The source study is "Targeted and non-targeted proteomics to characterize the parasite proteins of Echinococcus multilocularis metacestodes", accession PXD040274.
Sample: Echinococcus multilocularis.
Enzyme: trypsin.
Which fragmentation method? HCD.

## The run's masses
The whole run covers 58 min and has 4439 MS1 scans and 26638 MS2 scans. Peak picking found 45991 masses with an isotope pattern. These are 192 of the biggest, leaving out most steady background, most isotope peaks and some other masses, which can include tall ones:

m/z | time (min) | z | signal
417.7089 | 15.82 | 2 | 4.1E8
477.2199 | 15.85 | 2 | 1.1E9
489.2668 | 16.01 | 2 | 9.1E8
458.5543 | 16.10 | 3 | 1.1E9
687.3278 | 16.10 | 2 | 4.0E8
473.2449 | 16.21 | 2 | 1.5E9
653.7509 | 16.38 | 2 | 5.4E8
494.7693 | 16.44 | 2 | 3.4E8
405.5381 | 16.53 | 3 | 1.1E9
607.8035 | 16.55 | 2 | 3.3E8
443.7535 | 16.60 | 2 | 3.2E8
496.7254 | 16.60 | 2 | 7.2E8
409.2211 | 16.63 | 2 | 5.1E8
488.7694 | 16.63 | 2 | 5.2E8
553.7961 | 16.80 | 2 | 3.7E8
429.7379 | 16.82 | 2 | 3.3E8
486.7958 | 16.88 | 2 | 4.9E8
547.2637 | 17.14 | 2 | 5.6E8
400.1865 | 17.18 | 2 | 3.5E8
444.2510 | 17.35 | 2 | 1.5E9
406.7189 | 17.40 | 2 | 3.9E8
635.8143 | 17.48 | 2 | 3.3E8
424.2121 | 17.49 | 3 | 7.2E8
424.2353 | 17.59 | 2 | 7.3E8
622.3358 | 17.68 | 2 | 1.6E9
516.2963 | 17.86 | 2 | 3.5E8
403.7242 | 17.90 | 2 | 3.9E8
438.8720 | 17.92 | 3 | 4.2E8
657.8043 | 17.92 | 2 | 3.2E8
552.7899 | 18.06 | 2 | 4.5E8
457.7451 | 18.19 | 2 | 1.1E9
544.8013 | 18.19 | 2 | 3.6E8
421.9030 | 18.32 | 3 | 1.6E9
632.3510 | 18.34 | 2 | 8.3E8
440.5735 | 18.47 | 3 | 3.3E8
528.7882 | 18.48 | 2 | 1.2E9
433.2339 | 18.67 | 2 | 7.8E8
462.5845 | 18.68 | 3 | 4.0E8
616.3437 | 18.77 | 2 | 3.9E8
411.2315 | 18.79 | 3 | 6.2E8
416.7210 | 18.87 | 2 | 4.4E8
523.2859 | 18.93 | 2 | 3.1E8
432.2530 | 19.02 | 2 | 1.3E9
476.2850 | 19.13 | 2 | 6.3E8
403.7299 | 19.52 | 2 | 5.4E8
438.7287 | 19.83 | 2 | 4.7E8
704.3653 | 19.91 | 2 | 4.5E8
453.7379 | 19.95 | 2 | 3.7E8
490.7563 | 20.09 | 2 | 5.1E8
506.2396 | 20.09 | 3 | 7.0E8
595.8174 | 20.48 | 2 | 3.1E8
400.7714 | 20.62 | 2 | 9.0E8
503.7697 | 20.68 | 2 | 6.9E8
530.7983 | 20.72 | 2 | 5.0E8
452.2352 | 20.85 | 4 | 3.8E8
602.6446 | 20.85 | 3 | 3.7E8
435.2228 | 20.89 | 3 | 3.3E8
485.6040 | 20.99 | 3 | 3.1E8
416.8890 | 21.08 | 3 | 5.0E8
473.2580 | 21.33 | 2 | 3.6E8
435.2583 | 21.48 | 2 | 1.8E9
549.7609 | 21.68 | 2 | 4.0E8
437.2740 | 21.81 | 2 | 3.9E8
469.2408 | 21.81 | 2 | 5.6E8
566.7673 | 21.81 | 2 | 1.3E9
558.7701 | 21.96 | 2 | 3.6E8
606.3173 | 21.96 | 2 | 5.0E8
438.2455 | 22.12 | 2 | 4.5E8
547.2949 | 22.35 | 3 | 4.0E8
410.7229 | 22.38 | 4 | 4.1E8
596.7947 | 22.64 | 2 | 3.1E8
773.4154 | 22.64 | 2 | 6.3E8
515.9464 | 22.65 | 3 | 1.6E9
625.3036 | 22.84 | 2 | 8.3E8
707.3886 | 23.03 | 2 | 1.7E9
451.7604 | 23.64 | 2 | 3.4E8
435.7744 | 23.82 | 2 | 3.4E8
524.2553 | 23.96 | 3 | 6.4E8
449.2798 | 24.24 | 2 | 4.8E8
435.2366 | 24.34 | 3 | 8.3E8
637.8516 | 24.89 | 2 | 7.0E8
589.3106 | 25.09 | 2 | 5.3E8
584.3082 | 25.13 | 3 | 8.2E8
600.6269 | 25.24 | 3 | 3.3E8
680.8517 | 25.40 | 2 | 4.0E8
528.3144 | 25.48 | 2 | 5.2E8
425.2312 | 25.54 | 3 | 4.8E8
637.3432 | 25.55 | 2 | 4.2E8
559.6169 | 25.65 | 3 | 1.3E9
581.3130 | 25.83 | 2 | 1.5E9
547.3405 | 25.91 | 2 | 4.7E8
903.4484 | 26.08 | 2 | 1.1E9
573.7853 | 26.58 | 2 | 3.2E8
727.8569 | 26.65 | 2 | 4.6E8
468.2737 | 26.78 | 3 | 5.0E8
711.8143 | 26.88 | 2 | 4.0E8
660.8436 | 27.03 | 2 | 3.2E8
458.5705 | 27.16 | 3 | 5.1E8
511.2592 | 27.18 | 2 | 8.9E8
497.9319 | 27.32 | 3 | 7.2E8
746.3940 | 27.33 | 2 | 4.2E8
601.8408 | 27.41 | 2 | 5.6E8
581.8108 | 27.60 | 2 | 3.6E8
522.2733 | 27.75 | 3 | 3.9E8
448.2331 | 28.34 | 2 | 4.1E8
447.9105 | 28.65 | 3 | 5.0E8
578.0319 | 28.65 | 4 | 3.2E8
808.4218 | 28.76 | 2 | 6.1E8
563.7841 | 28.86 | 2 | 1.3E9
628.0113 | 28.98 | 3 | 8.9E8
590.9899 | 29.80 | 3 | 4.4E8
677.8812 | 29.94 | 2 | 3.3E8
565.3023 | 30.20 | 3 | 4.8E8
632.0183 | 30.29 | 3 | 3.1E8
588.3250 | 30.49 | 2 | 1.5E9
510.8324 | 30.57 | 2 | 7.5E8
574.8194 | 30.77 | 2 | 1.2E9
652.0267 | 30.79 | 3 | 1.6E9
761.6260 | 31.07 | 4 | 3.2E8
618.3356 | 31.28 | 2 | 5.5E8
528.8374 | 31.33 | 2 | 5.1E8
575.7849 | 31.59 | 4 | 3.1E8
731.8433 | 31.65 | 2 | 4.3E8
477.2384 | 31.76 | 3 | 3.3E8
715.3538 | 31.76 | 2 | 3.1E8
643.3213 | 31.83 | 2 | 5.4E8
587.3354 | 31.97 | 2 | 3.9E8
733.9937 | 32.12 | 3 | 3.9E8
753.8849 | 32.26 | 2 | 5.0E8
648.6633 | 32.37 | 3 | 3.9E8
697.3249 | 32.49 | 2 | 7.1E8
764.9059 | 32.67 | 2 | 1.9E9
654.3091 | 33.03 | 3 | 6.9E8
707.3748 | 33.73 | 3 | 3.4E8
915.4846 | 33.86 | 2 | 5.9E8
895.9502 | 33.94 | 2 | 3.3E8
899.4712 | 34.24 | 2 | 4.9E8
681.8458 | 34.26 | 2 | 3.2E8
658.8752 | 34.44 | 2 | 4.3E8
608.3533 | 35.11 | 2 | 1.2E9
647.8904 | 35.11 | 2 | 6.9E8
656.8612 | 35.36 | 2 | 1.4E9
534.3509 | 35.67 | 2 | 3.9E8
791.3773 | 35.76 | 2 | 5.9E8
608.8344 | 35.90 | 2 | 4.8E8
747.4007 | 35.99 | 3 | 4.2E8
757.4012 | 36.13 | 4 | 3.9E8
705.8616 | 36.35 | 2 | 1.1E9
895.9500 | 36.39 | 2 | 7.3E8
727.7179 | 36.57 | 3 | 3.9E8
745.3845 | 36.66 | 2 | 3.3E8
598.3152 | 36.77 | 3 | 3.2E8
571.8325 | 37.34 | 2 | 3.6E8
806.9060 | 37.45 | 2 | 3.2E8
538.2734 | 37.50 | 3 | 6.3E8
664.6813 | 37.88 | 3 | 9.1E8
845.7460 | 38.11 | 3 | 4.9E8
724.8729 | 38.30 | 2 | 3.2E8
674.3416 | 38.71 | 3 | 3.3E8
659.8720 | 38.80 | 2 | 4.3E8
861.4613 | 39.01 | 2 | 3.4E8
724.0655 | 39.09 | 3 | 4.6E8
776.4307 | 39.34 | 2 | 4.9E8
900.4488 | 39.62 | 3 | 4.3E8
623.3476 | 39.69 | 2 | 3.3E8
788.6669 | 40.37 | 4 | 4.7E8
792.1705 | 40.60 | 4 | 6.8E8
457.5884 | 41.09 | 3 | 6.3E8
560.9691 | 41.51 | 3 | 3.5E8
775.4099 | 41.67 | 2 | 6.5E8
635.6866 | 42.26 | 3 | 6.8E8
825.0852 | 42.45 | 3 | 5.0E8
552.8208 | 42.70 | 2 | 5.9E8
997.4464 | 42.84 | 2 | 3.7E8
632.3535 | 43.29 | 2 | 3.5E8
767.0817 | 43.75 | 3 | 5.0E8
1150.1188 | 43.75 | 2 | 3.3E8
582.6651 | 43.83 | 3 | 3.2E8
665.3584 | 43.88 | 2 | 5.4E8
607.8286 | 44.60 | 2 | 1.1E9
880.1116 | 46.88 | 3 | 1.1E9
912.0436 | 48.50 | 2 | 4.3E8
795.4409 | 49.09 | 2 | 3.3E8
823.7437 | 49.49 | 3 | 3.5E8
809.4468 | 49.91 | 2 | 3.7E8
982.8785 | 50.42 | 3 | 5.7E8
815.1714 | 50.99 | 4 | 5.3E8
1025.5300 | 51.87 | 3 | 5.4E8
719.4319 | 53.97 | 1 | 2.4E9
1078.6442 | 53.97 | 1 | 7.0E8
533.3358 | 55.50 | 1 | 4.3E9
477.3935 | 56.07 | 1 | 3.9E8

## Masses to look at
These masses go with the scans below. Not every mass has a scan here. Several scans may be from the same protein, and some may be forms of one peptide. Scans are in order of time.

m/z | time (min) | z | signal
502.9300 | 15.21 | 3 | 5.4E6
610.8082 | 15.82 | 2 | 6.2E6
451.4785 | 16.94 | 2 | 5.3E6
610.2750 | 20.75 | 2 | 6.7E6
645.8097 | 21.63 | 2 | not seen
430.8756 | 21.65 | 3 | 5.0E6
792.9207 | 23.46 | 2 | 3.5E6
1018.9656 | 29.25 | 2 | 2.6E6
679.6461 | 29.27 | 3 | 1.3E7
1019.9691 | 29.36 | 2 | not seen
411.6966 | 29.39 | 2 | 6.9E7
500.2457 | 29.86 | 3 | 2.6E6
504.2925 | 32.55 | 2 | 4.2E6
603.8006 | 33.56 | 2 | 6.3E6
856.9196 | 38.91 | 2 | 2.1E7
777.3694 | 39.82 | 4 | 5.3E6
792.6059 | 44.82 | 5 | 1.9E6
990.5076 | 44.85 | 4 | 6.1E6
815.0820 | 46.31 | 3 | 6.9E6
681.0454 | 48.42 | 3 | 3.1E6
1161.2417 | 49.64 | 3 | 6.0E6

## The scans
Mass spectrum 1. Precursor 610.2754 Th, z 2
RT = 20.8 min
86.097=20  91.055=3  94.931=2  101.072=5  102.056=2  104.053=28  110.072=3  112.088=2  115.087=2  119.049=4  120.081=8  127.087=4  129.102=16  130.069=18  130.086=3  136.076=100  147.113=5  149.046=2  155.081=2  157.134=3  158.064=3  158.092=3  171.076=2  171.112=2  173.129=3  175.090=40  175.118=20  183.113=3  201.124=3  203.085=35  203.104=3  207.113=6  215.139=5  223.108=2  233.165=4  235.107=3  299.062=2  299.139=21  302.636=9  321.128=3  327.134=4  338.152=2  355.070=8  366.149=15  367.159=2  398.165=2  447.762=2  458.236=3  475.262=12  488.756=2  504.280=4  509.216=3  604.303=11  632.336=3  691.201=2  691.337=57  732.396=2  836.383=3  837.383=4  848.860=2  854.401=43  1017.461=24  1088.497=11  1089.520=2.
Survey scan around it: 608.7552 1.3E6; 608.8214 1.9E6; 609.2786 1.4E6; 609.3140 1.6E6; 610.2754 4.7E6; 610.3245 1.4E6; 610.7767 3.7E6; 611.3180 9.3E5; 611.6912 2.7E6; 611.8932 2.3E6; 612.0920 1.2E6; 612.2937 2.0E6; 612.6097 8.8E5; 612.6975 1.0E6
Sequence: MAYYSENSVR
Confidence: 0.99
Could also be: none in contention
Ions assigned:
immonium E 102.056
immonium M 104.053
immonium R-17 112.088
immonium Y 136.076
y1-17 158.092
a2 175.090
y1 175.118
b2 203.085
int. AY-28 207.113
int. AY 235.107
int. YY-28 299.139
int. YY 327.134
a3 338.152
b3 366.149
y4-17 458.236
y4 475.262
y5 604.303
y6 691.337
y7-18 836.383
y7 854.401
y8 1017.461
y9 1088.497

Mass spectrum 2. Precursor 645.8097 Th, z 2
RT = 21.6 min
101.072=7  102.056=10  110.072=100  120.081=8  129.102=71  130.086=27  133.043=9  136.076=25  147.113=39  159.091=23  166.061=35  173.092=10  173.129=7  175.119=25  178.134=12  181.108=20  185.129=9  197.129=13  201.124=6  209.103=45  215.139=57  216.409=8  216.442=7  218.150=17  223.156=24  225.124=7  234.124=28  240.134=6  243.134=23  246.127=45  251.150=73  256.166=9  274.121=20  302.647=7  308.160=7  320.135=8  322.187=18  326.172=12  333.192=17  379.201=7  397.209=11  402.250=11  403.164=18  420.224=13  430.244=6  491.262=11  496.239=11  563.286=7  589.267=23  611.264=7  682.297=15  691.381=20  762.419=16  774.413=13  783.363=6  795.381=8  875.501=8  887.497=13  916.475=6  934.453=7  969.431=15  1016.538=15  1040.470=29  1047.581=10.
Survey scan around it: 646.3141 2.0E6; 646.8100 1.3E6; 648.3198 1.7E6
Sequence: LHAGEYEASWK
Confidence: 0.99
Could also be: none in contention
Ions assigned:
immonium E 102.056
immonium H 110.072
y1-18 129.102
y1-17 130.086
immonium Y 136.076
y1 147.113
immonium W 159.091
a2 223.156
b2 251.150
b3 322.187
y2 333.192
y3 420.224
y4 491.262
y10^2 589.267
y6 783.363
y8 969.431
y9 1040.470

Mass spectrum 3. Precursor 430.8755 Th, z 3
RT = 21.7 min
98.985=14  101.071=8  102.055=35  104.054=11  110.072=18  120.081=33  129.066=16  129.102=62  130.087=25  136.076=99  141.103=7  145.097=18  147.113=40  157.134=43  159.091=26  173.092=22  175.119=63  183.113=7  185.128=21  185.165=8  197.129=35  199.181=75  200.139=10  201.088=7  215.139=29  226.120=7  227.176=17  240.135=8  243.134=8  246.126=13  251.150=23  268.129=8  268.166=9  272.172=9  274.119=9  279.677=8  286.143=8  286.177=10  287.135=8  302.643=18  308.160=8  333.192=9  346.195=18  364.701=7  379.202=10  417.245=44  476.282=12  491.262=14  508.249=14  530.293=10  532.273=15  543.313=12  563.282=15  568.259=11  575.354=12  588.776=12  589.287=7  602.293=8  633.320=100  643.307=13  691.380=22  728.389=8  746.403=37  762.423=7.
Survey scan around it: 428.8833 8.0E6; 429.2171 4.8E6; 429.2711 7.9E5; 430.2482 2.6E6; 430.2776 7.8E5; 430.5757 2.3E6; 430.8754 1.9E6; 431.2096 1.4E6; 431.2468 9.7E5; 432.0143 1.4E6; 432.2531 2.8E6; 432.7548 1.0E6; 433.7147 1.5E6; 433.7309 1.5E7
The same neutral mass as scan 2, at another charge and at about the same time. Recurring here: scan 2's b2, y1, y2 and y4.
Sequence: LHAGEYEASWK
Confidence: 0.99
Could also be: none in contention
Ions assigned:
immonium E 102.055
immonium H 110.072
y1-18 129.102
y1-17 130.087
immonium Y 136.076
y1 147.113
immonium W 159.091
b2 251.150
y2 333.192
y4 491.262
b5 508.249
y5-18 602.293

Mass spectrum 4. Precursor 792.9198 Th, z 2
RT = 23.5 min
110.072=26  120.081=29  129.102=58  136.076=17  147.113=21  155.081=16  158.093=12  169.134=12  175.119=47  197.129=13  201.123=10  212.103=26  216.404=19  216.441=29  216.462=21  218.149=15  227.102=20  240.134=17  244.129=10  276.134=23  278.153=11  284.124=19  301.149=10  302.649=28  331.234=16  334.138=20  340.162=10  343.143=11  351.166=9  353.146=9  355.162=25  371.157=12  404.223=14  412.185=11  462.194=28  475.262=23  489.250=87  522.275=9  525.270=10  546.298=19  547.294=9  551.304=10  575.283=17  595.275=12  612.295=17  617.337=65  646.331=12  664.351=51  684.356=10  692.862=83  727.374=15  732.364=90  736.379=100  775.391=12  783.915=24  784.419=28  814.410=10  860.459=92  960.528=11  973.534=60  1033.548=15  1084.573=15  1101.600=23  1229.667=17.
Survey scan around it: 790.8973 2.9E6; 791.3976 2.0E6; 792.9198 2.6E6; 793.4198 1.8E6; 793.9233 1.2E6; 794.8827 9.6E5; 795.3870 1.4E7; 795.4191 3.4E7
Sequence: ISGPEQLKDAAAGTAR
Confidence: 0.99
Could also be: none in contention
Ions assigned:
int. GP 155.081
y1-17 158.093
y1 175.119
b2 201.123
int. PE 227.102
b3-18 240.134
int. KD 244.129
int. GPE 284.124
int. AAGT 301.149
int. PEQ 355.162
int. SGPE 371.157
y4 404.223
int. GPEQ 412.185
y5 475.262
y6 546.298
y11^2 551.304
b6-17 595.275
b6 612.295
y7 617.337
y13^2 664.351
y14-17^2 684.356
y14^2 692.862
y15-18^2 727.374
y8 732.364
y15^2 736.379
p-18^2 783.915
p-18^2 iso1 784.419
y9 860.459
y10 973.534
y11-17 1084.573
y11 1101.600

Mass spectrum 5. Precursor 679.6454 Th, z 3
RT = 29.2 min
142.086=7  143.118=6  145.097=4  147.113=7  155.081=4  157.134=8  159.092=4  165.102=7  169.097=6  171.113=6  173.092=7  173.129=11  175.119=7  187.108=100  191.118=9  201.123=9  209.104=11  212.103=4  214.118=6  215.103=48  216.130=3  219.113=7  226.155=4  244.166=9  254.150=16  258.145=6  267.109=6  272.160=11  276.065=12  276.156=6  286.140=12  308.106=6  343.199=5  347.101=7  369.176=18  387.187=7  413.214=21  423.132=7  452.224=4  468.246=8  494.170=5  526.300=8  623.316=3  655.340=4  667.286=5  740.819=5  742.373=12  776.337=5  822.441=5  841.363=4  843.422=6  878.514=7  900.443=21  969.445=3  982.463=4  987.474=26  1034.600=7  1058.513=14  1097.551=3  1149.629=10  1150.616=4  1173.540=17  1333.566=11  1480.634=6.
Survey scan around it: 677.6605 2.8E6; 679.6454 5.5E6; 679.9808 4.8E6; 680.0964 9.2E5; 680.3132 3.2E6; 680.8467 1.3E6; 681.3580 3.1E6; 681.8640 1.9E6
Sequence: DVATVAFC(cam)DASGTSEIHEK
Confidence: 0.99
Could also be: none in contention
Ions assigned:
int. VA-28 143.118
int. AT-28 145.097
y1 147.113
int. AT-18 155.081
int. VA 171.113
int. AT 173.092
int. TV-28 173.129
a2 187.108
int. AF-28 191.118
int. TV 201.123
b2 215.103
int. AF 219.113
int. VAT-18 254.150
a3 258.145
int. HE 267.109
int. VAT 272.160
int. C(cam)D 276.065
y2 276.156
b3 286.140
int. FC(cam) 308.106
int. ATVA 343.199
int. C(cam)DA 347.101
b4-18 369.176
b4 387.187
y3 413.214
int. FC(cam)D 423.132
b5-18 468.246
int. AFC(cam)D 494.170
y4 526.300
y5 655.340
y12^2 667.286
y13^2 740.819
y6 742.373
y14^2 776.337
y7 843.422
y8 900.443
y9 987.474
y10 1058.513
y11 1173.540
y12 1333.566
y13 1480.634
Probable second peptide in the scan: AHDGVSILIYNR, 2+, precursor 679.36. Ions: y1 175.119, b2 209.104, y3 452.224, y7 878.514, y9 1034.600, y10 1149.629

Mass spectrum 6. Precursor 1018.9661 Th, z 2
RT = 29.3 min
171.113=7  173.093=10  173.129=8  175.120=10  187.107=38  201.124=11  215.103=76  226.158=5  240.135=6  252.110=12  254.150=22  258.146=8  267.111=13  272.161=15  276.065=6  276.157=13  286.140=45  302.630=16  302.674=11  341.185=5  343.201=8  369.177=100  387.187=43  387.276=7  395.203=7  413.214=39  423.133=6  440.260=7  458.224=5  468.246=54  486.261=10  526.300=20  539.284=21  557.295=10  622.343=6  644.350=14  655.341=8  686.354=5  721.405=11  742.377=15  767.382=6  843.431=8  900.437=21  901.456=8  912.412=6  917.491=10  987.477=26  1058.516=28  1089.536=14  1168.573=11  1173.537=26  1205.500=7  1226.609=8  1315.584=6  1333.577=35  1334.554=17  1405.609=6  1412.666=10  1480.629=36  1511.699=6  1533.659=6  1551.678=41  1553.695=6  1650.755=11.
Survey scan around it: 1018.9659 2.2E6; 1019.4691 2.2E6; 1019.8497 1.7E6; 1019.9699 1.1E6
The same neutral mass as scan 5, at another charge and at about the same time. Shared peaks include that scan's y6, y7, y8, y9, y10, y11, y12 and y13.
Sequence: DVATVAFC(cam)DASGTSEIHEK
Confidence: 0.99
Could also be: none in contention
Ions assigned:
int. VA 171.113
int. AT 173.093
int. TV-28 173.129
a2 187.107
int. TV 201.124
b2 215.103
int. VAT-18 254.150
a3 258.146
int. HE 267.111
int. VAT 272.161
int. C(cam)D 276.065
y2 276.157
b3 286.140
int. ATVA 343.201
b4-18 369.177
b4 387.187
y3-18 395.203
y3 413.214
int. FC(cam)D 423.133
b5-18 468.246
b5 486.261
y4 526.300
b6-18 539.284
b6 557.295
y5 655.341
b7-18 686.354
y6 742.377
y7 843.431
y8 900.437
y9 987.477
y10 1058.516
y11 1173.537
y12-18 1315.584
y12 1333.577
y13 1480.629
y14-18 1533.659
y14 1551.678
y15 1650.755

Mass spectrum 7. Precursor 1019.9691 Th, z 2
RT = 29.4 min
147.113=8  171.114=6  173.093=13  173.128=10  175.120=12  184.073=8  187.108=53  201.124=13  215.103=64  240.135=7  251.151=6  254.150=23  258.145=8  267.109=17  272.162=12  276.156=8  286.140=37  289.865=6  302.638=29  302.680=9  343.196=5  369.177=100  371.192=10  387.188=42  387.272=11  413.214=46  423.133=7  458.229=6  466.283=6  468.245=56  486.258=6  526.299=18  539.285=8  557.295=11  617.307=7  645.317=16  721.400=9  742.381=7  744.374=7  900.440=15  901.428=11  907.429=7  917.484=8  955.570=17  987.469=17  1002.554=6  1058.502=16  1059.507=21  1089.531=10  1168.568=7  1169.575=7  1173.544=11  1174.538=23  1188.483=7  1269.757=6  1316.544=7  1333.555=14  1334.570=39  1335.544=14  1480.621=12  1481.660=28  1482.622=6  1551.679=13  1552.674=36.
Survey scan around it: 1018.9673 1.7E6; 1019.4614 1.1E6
Sequence: DVATVAFC(cam)DASGTSEIHEK as its M+2 isotope
Confidence: 0.99
Could also be: none in contention
Ions assigned:
y1 147.113
int. VA 171.114
int. AT 173.093
int. TV-28 173.128
a2 187.108
int. TV 201.124
b2 215.103
int. IH 251.151
int. VAT-18 254.150
a3 258.145
int. HE 267.109
int. VAT 272.162
y2 276.156
b3 286.140
int. ATVA 343.196
b4-18 369.177
b4 387.188
y3 413.214
int. FC(cam)D 423.133
b5-18 468.245
b5 486.258
y4 526.299
b6-18 539.285
b6 557.295
y6 742.381
y8 900.440
y9 987.469
y10 1058.502
y10 iso1 1059.507
y11 1173.544
y11 iso1 1174.538
y12-17 1316.544
y12 1333.555
y12 iso1 1334.570
y13 1480.621
y14 1551.679
y14 iso1 1552.674

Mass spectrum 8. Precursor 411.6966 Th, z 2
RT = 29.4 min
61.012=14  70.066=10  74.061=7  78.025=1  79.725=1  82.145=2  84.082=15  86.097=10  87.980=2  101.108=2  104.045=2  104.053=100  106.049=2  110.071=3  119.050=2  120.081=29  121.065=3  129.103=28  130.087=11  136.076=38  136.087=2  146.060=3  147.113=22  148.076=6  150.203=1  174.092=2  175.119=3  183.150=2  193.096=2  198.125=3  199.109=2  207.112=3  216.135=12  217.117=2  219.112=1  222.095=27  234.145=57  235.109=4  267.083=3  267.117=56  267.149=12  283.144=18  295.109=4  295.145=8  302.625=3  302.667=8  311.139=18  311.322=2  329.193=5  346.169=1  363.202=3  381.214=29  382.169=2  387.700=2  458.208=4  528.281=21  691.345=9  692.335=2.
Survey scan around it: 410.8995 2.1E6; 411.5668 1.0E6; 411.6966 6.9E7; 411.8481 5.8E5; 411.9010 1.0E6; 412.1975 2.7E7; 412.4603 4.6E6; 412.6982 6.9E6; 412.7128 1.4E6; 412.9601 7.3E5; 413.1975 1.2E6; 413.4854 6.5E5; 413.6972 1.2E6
Sequence: no peptide assigned

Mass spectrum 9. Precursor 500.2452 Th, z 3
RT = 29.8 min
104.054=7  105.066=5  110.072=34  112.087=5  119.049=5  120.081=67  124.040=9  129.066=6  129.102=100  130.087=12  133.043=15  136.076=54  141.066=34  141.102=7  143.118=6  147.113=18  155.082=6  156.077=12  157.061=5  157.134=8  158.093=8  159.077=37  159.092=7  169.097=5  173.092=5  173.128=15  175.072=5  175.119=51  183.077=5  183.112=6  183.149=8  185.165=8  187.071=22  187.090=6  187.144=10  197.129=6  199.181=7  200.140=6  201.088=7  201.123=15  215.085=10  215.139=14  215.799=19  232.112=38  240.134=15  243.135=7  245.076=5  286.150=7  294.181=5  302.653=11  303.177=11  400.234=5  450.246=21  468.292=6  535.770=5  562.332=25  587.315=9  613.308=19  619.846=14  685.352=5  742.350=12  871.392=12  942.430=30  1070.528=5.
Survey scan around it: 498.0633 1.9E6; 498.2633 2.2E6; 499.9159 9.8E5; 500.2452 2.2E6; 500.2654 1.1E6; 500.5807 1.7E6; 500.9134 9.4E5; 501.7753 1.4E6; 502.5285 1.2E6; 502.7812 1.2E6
Sequence: GELEKAEEYFQR
Confidence: 0.99
Could also be: none in contention
Ions assigned:
immonium R-17 112.087
immonium F 120.081
immonium Y 136.076
y1-17 158.093
a2 159.077
y1 175.119
b2 187.071
y2-17 286.150
y2 303.177
y3 450.246
y8^2 535.770
y4 613.308
y5 742.350
y6 871.392
y7 942.430
y8 1070.528

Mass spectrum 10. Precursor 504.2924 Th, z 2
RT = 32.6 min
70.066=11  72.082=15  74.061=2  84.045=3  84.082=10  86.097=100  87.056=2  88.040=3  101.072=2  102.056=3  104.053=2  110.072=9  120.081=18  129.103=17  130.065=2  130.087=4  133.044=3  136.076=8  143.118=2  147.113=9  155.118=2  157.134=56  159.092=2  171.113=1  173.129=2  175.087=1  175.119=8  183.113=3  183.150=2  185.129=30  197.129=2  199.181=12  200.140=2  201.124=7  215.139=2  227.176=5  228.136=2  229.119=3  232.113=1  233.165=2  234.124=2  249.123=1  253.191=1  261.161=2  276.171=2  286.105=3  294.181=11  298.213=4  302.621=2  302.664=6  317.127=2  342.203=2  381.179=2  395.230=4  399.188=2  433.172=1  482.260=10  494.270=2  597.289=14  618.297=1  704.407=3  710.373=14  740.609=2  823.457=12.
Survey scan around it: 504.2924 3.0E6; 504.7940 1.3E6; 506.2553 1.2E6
Sequence: ALLLDSTFK
Confidence: 0.99
Could also be: none in contention
Ions assigned:
immonium T 74.061
immonium K-17 84.082
immonium L/I 86.097
immonium D 88.040
immonium F 120.081
y1-18 129.103
y1-17 130.087
y1 147.113
a2 157.134
b2 185.129
int. LL-28 199.181
int. LD-28 201.124
int. LL 227.176
int. LD 229.119
int. TF 249.123
y2-18 276.171
y2 294.181
b3 298.213
int. LLD 342.203
y3 395.230
y4 482.260
y5 597.289
y6 710.373
y7 823.457

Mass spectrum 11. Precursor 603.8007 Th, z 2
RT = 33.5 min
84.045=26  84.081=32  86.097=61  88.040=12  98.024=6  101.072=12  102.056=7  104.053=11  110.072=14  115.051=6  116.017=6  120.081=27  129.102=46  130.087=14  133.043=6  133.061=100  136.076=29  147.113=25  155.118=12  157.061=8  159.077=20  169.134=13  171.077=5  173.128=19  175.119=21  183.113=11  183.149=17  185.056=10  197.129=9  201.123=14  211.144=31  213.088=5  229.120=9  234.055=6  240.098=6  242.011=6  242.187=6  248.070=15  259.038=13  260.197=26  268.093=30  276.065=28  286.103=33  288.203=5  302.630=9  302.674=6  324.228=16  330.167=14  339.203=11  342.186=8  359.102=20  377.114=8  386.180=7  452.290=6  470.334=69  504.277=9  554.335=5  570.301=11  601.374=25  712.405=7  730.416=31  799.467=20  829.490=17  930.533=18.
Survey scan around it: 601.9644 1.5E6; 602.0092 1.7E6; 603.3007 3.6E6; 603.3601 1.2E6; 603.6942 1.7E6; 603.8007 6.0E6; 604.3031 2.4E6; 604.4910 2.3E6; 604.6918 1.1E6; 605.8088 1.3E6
Sequence: DC(cam)TVEMPLLK as its M+1 isotope
Confidence: 0.99
Could also be: none in contention
Ions assigned:
immonium E-18 84.045
immonium K-17 84.081
immonium L/I 86.097
a1 88.040
immonium E 102.056
immonium M 104.053
y1-18 129.102
y1-17 130.087
immonium C(cam) 133.043
y1 147.113
y2-18 242.187
a2 248.070
y2 260.197
b2 276.065
int. PLL 324.228
int. TVE 330.167
int. MPL 342.186
b3-18 359.102
b3 377.114
y4 470.334
y5 601.374
y6-18 712.405
y6 730.416
y7 829.490
y8 930.533

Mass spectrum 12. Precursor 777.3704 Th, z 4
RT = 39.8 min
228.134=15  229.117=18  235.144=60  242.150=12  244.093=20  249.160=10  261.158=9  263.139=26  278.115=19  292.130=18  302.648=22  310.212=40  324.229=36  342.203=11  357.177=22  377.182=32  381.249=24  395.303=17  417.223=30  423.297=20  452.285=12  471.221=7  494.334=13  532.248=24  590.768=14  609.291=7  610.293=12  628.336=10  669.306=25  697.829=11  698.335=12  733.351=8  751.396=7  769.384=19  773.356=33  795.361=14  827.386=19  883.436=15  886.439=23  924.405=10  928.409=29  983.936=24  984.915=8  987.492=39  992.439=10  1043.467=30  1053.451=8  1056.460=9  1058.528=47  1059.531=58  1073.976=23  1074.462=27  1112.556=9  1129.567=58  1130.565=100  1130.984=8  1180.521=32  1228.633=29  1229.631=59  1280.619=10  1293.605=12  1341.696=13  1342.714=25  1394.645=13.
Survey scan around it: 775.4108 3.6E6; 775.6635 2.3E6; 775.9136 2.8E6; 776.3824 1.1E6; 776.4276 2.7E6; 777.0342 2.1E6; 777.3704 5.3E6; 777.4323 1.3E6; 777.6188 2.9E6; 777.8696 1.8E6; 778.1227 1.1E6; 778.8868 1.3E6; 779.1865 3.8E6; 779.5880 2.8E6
Sequence: VYNLQDLLYQSDC(cam)VTLHC(cam)TLHDQNR as its M+1 isotope
Confidence: 0.99
Could also be: none in contention
Ions assigned:
a2 235.144
b2 263.139
int. DLL 342.203
int. LQD 357.177
b3 377.182
y3 417.223
int. NLQD 471.221
y4 532.248
y9^2 590.768
y5 669.306
y11^2 697.829
y11^2 iso1 698.335
b6 733.351
y13^2 827.386
y7 883.436
y15^2 928.409
y16-17^2 983.936
y16^2 992.439
y8 1043.467
y17^2 1073.976
y9 1180.521
y10 1293.605
y11 1394.645

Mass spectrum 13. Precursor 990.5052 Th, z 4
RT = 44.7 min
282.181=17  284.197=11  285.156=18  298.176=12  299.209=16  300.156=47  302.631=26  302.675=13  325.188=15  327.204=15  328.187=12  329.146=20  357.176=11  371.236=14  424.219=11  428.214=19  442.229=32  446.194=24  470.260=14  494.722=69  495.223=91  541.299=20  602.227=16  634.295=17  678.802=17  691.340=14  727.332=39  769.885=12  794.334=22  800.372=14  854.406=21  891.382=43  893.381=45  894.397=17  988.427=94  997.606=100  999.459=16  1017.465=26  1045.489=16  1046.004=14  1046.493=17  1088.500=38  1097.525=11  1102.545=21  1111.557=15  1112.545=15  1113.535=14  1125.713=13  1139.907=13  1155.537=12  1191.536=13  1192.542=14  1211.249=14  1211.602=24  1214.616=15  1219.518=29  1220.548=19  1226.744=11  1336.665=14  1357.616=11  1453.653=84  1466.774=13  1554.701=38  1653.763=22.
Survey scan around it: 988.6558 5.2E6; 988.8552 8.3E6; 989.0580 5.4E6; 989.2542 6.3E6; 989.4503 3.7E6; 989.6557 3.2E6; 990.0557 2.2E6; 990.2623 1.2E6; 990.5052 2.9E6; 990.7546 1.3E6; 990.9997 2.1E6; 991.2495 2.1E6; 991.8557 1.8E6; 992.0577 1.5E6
Sequence: AAALDVIDSDLTTGPLKDAPNLIVTPHMAYYSENSVR as its M+1 isotope
Confidence: 0.90
Could also be: none in contention
Ions assigned:
int. VTP 298.176
a4 299.209
int. ALD 300.156
int. PNL 325.188
b4 327.204
int. LDV 328.187
int. TTGP 357.176
b5-18 424.219
b5 442.229
b6 541.299
y11^2 678.802
y6 691.340
y12^2 727.332
y7 854.406
y8-18 999.459
y8 1017.465
y18^2 1046.004
y9 1088.500
y31^3 1139.907
y33^3 1211.249
y24^2 1336.665
y12 1453.653
y13 1554.701
y14 1653.763

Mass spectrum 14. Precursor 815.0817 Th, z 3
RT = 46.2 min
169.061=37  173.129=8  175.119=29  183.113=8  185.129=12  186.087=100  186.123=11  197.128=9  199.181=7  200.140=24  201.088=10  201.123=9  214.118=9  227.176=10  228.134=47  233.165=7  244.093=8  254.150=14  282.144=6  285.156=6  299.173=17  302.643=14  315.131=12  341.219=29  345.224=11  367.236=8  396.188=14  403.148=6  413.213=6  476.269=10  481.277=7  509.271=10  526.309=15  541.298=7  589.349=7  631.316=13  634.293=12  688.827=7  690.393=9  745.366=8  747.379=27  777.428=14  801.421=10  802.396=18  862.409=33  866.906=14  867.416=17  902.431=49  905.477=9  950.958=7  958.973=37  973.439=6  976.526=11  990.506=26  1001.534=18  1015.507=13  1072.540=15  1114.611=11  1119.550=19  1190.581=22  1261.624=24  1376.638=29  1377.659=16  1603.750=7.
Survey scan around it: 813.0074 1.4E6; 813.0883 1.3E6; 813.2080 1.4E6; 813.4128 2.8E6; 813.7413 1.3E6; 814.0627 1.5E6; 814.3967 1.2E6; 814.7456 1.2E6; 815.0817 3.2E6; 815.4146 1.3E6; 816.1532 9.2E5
Sequence: GQINLLAENLDAAEKDLC(cam)EAVR as its M+1 isotope
Confidence: 0.99
Could also be: none in contention
Ions assigned:
b2-17 169.061
y1 175.119
int. LA 185.129
b2 186.087
int. LL-28 199.181
int. IN-28 200.140
int. AE 201.088
int. LL 227.176
int. IN 228.134
int. EN 244.093
b3-17 282.144
b3 299.173
int. AEN 315.131
int. INL 341.219
y3 345.224
b4-17 396.188
b4 413.213
b5-17 509.271
y11^2 631.316
y5 634.293
y12^2 688.827
y13^2 745.366
y6 747.379
y14^2 802.396
y7 862.409
y15^2 866.906
y16^2 902.431
y17^2 958.973
y8 990.506
y18^2 1015.507
y19^2 1072.540
y9 1119.550
y10 1190.581
y11 1261.624
y12 1376.638
y14 1603.750

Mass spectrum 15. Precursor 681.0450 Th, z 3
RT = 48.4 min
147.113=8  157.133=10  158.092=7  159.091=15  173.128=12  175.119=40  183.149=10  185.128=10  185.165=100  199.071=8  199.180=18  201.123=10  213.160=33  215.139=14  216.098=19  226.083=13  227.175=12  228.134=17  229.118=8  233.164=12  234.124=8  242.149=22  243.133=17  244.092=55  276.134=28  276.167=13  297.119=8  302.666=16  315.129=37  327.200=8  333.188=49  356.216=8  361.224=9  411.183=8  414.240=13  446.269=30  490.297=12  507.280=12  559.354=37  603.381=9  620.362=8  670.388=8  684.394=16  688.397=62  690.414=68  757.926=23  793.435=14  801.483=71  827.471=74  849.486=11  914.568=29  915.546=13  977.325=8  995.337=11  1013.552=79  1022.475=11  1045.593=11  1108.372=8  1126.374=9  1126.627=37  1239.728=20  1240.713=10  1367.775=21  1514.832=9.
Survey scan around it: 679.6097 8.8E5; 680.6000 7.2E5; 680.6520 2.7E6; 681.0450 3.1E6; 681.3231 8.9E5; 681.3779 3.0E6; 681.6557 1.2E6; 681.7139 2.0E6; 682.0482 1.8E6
Sequence: VLNEAFGALLWHSITLTR
Confidence: 0.99
Could also be: none in contention
Ions assigned:
int. AL-28 157.133
y1-17 158.092
immonium W 159.091
int. SI-28 173.128
y1 175.119
int. AL 185.128
a2 185.165
int. LL-28 199.180
int. SI 201.123
b2 213.160
int. IT 215.139
int. NE-28 216.098
int. NE-18 226.083
int. LL 227.175
int. LN 228.134
int. GAL 242.149
int. NE 244.092
int. AFG 276.134
y2 276.167
int. NEA-18 297.119
int. NEA 315.129
b3 327.200
y7^2 414.240
y4 490.297
y8^2 507.280
y5 603.381
y10^2 620.362
y12^2 684.394
y6 690.414
y13^2 757.926
y7 827.471
y8 1013.552
y9 1126.627
y10 1239.728
y12 1367.775
y13 1514.832
Probable second peptide in the scan: AMDGM(ox)GTDEAMIIEILGTR, 3+, precursor 680.65. Ions: y3 333.188, y4 446.269, y5 559.354, y6 688.397, y7 801.483, y8 914.568, b10 995.337

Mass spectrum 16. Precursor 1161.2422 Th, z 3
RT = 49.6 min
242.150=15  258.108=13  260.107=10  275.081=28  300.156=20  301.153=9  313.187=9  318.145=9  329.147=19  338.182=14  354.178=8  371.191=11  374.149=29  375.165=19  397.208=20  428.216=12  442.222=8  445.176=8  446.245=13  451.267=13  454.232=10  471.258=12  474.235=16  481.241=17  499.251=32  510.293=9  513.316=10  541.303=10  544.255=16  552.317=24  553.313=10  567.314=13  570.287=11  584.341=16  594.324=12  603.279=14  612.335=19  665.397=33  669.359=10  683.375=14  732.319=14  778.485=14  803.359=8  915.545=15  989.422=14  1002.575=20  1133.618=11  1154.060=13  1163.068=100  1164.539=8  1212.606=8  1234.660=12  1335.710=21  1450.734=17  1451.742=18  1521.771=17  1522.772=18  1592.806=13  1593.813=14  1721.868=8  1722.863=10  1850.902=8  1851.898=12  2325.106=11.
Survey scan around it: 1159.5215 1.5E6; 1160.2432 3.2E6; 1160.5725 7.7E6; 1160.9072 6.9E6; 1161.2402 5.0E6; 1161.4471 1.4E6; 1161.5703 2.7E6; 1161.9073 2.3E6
Sequence: AAGELGIAVC(cam)NVPGYGVEEAADTTMSHILTLYR as its M+3 isotope
Confidence: 0.95
Could also be: none in contention
Ions assigned:
int. GIA 242.150
int. AGE 258.108
int. GEL 300.156
a4 301.153
int. PGY 318.145
b4 329.147
y2 338.182
int. AGEL 371.191
int. VC(cam)N 374.149
int. PGYG 375.165
b5 442.222
y3 451.267
a6 471.258
int. PGYGV 474.235
b6-18 481.241
b6 499.251
y4 552.317
y9^2 567.314
a7 584.341
b7-18 594.324
int. PGYGVE 603.279
b7 612.335
y5 665.397
b8 683.375
y6 778.485
y7 915.545
y8 1002.575
y9 1133.618
y21-17^2 1154.060
y10 1234.660
y11 1335.710
y12 1450.734
y12 iso1 1451.742
y13 1521.771
y13 iso1 1522.772
y14 1592.806
y14 iso1 1593.813
y15 1721.868
y15 iso1 1722.863
y16 1850.902
y16 iso1 1851.898

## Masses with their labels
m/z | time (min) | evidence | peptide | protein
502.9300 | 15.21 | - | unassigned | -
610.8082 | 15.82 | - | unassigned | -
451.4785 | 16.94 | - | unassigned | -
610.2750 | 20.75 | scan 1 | MAYYSENSVR | Subfamily S1B unassigned peptidase S01 family (A0A068YE95)
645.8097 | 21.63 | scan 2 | LHAGEYEASWK | Mitochondrial import receptor subunit tom70 (A0A068YET1)
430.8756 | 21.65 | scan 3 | LHAGEYEASWK | Mitochondrial import receptor subunit tom70 (A0A068YET1)
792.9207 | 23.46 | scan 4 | ISGPEQLKDAAAGTAR | Subfamily S1B unassigned peptidase S01 family (A0A068YE95)
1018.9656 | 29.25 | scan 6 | DVATVAFC(cam)DASGTSEIHEK | Subfamily S1B unassigned peptidase S01 family (A0A068YE95)
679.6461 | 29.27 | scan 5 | DVATVAFC(cam)DASGTSEIHEK | Subfamily S1B unassigned peptidase S01 family (A0A068YE95)
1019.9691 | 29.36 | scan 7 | DVATVAFC(cam)DASGTSEIHEK as its M+2 isotope | Subfamily S1B unassigned peptidase S01 family (A0A068YE95)
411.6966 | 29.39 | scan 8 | unassigned | -
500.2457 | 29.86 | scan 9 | GELEKAEEYFQR | Mitochondrial import receptor subunit tom70 (A0A068YET1)
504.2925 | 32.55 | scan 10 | ALLLDSTFK | Mitochondrial import receptor subunit tom70 (A0A068YET1)
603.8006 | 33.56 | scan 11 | DC(cam)TVEMPLLK as its M+1 isotope | Subfamily S1B unassigned peptidase S01 family (A0A068YE95)
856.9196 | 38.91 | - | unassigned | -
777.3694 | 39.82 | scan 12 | VYNLQDLLYQSDC(cam)VTLHC(cam)TLHDQNR as its M+1 isotope | Subfamily S1B unassigned peptidase S01 family (A0A068YE95)
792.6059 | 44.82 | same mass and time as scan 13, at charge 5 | AAALDVIDSDLTTGPLKDAPNLIVTPHMAYYSENSVR as its M+1 isotope | Subfamily S1B unassigned peptidase S01 family (A0A068YE95)
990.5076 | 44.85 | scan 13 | AAALDVIDSDLTTGPLKDAPNLIVTPHMAYYSENSVR as its M+1 isotope | Subfamily S1B unassigned peptidase S01 family (A0A068YE95)
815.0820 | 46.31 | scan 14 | GQINLLAENLDAAEKDLC(cam)EAVR as its M+1 isotope | Mitochondrial import receptor subunit tom70 (A0A068YET1)
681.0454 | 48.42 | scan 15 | VLNEAFGALLWHSITLTR | Subfamily S1B unassigned peptidase S01 family (A0A068YE95)
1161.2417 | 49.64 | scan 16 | AAGELGIAVC(cam)NVPGYGVEEAADTTMSHILTLYR as its M+3 isotope | Subfamily S1B unassigned peptidase S01 family (A0A068YE95)

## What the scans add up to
- Scans 1, 4, 5, 6, 7, 11, 12, 13, 15 and 16: 8 peptides of Subfamily S1B unassigned peptidase S01 family (EmuJ_001081400, A0A068YE95). These scans cover residues 67-113, 139-171, 186-201, 250-274 and 316-352 of its 667 residues.
- Scans 2, 3, 9, 10 and 14: 4 peptides of Mitochondrial import receptor subunit tom70 (EmuJ_001104500, A0A068YET1). These scans cover residues 270-280, 318-326, 396-417 and 547-558 of its 618 residues.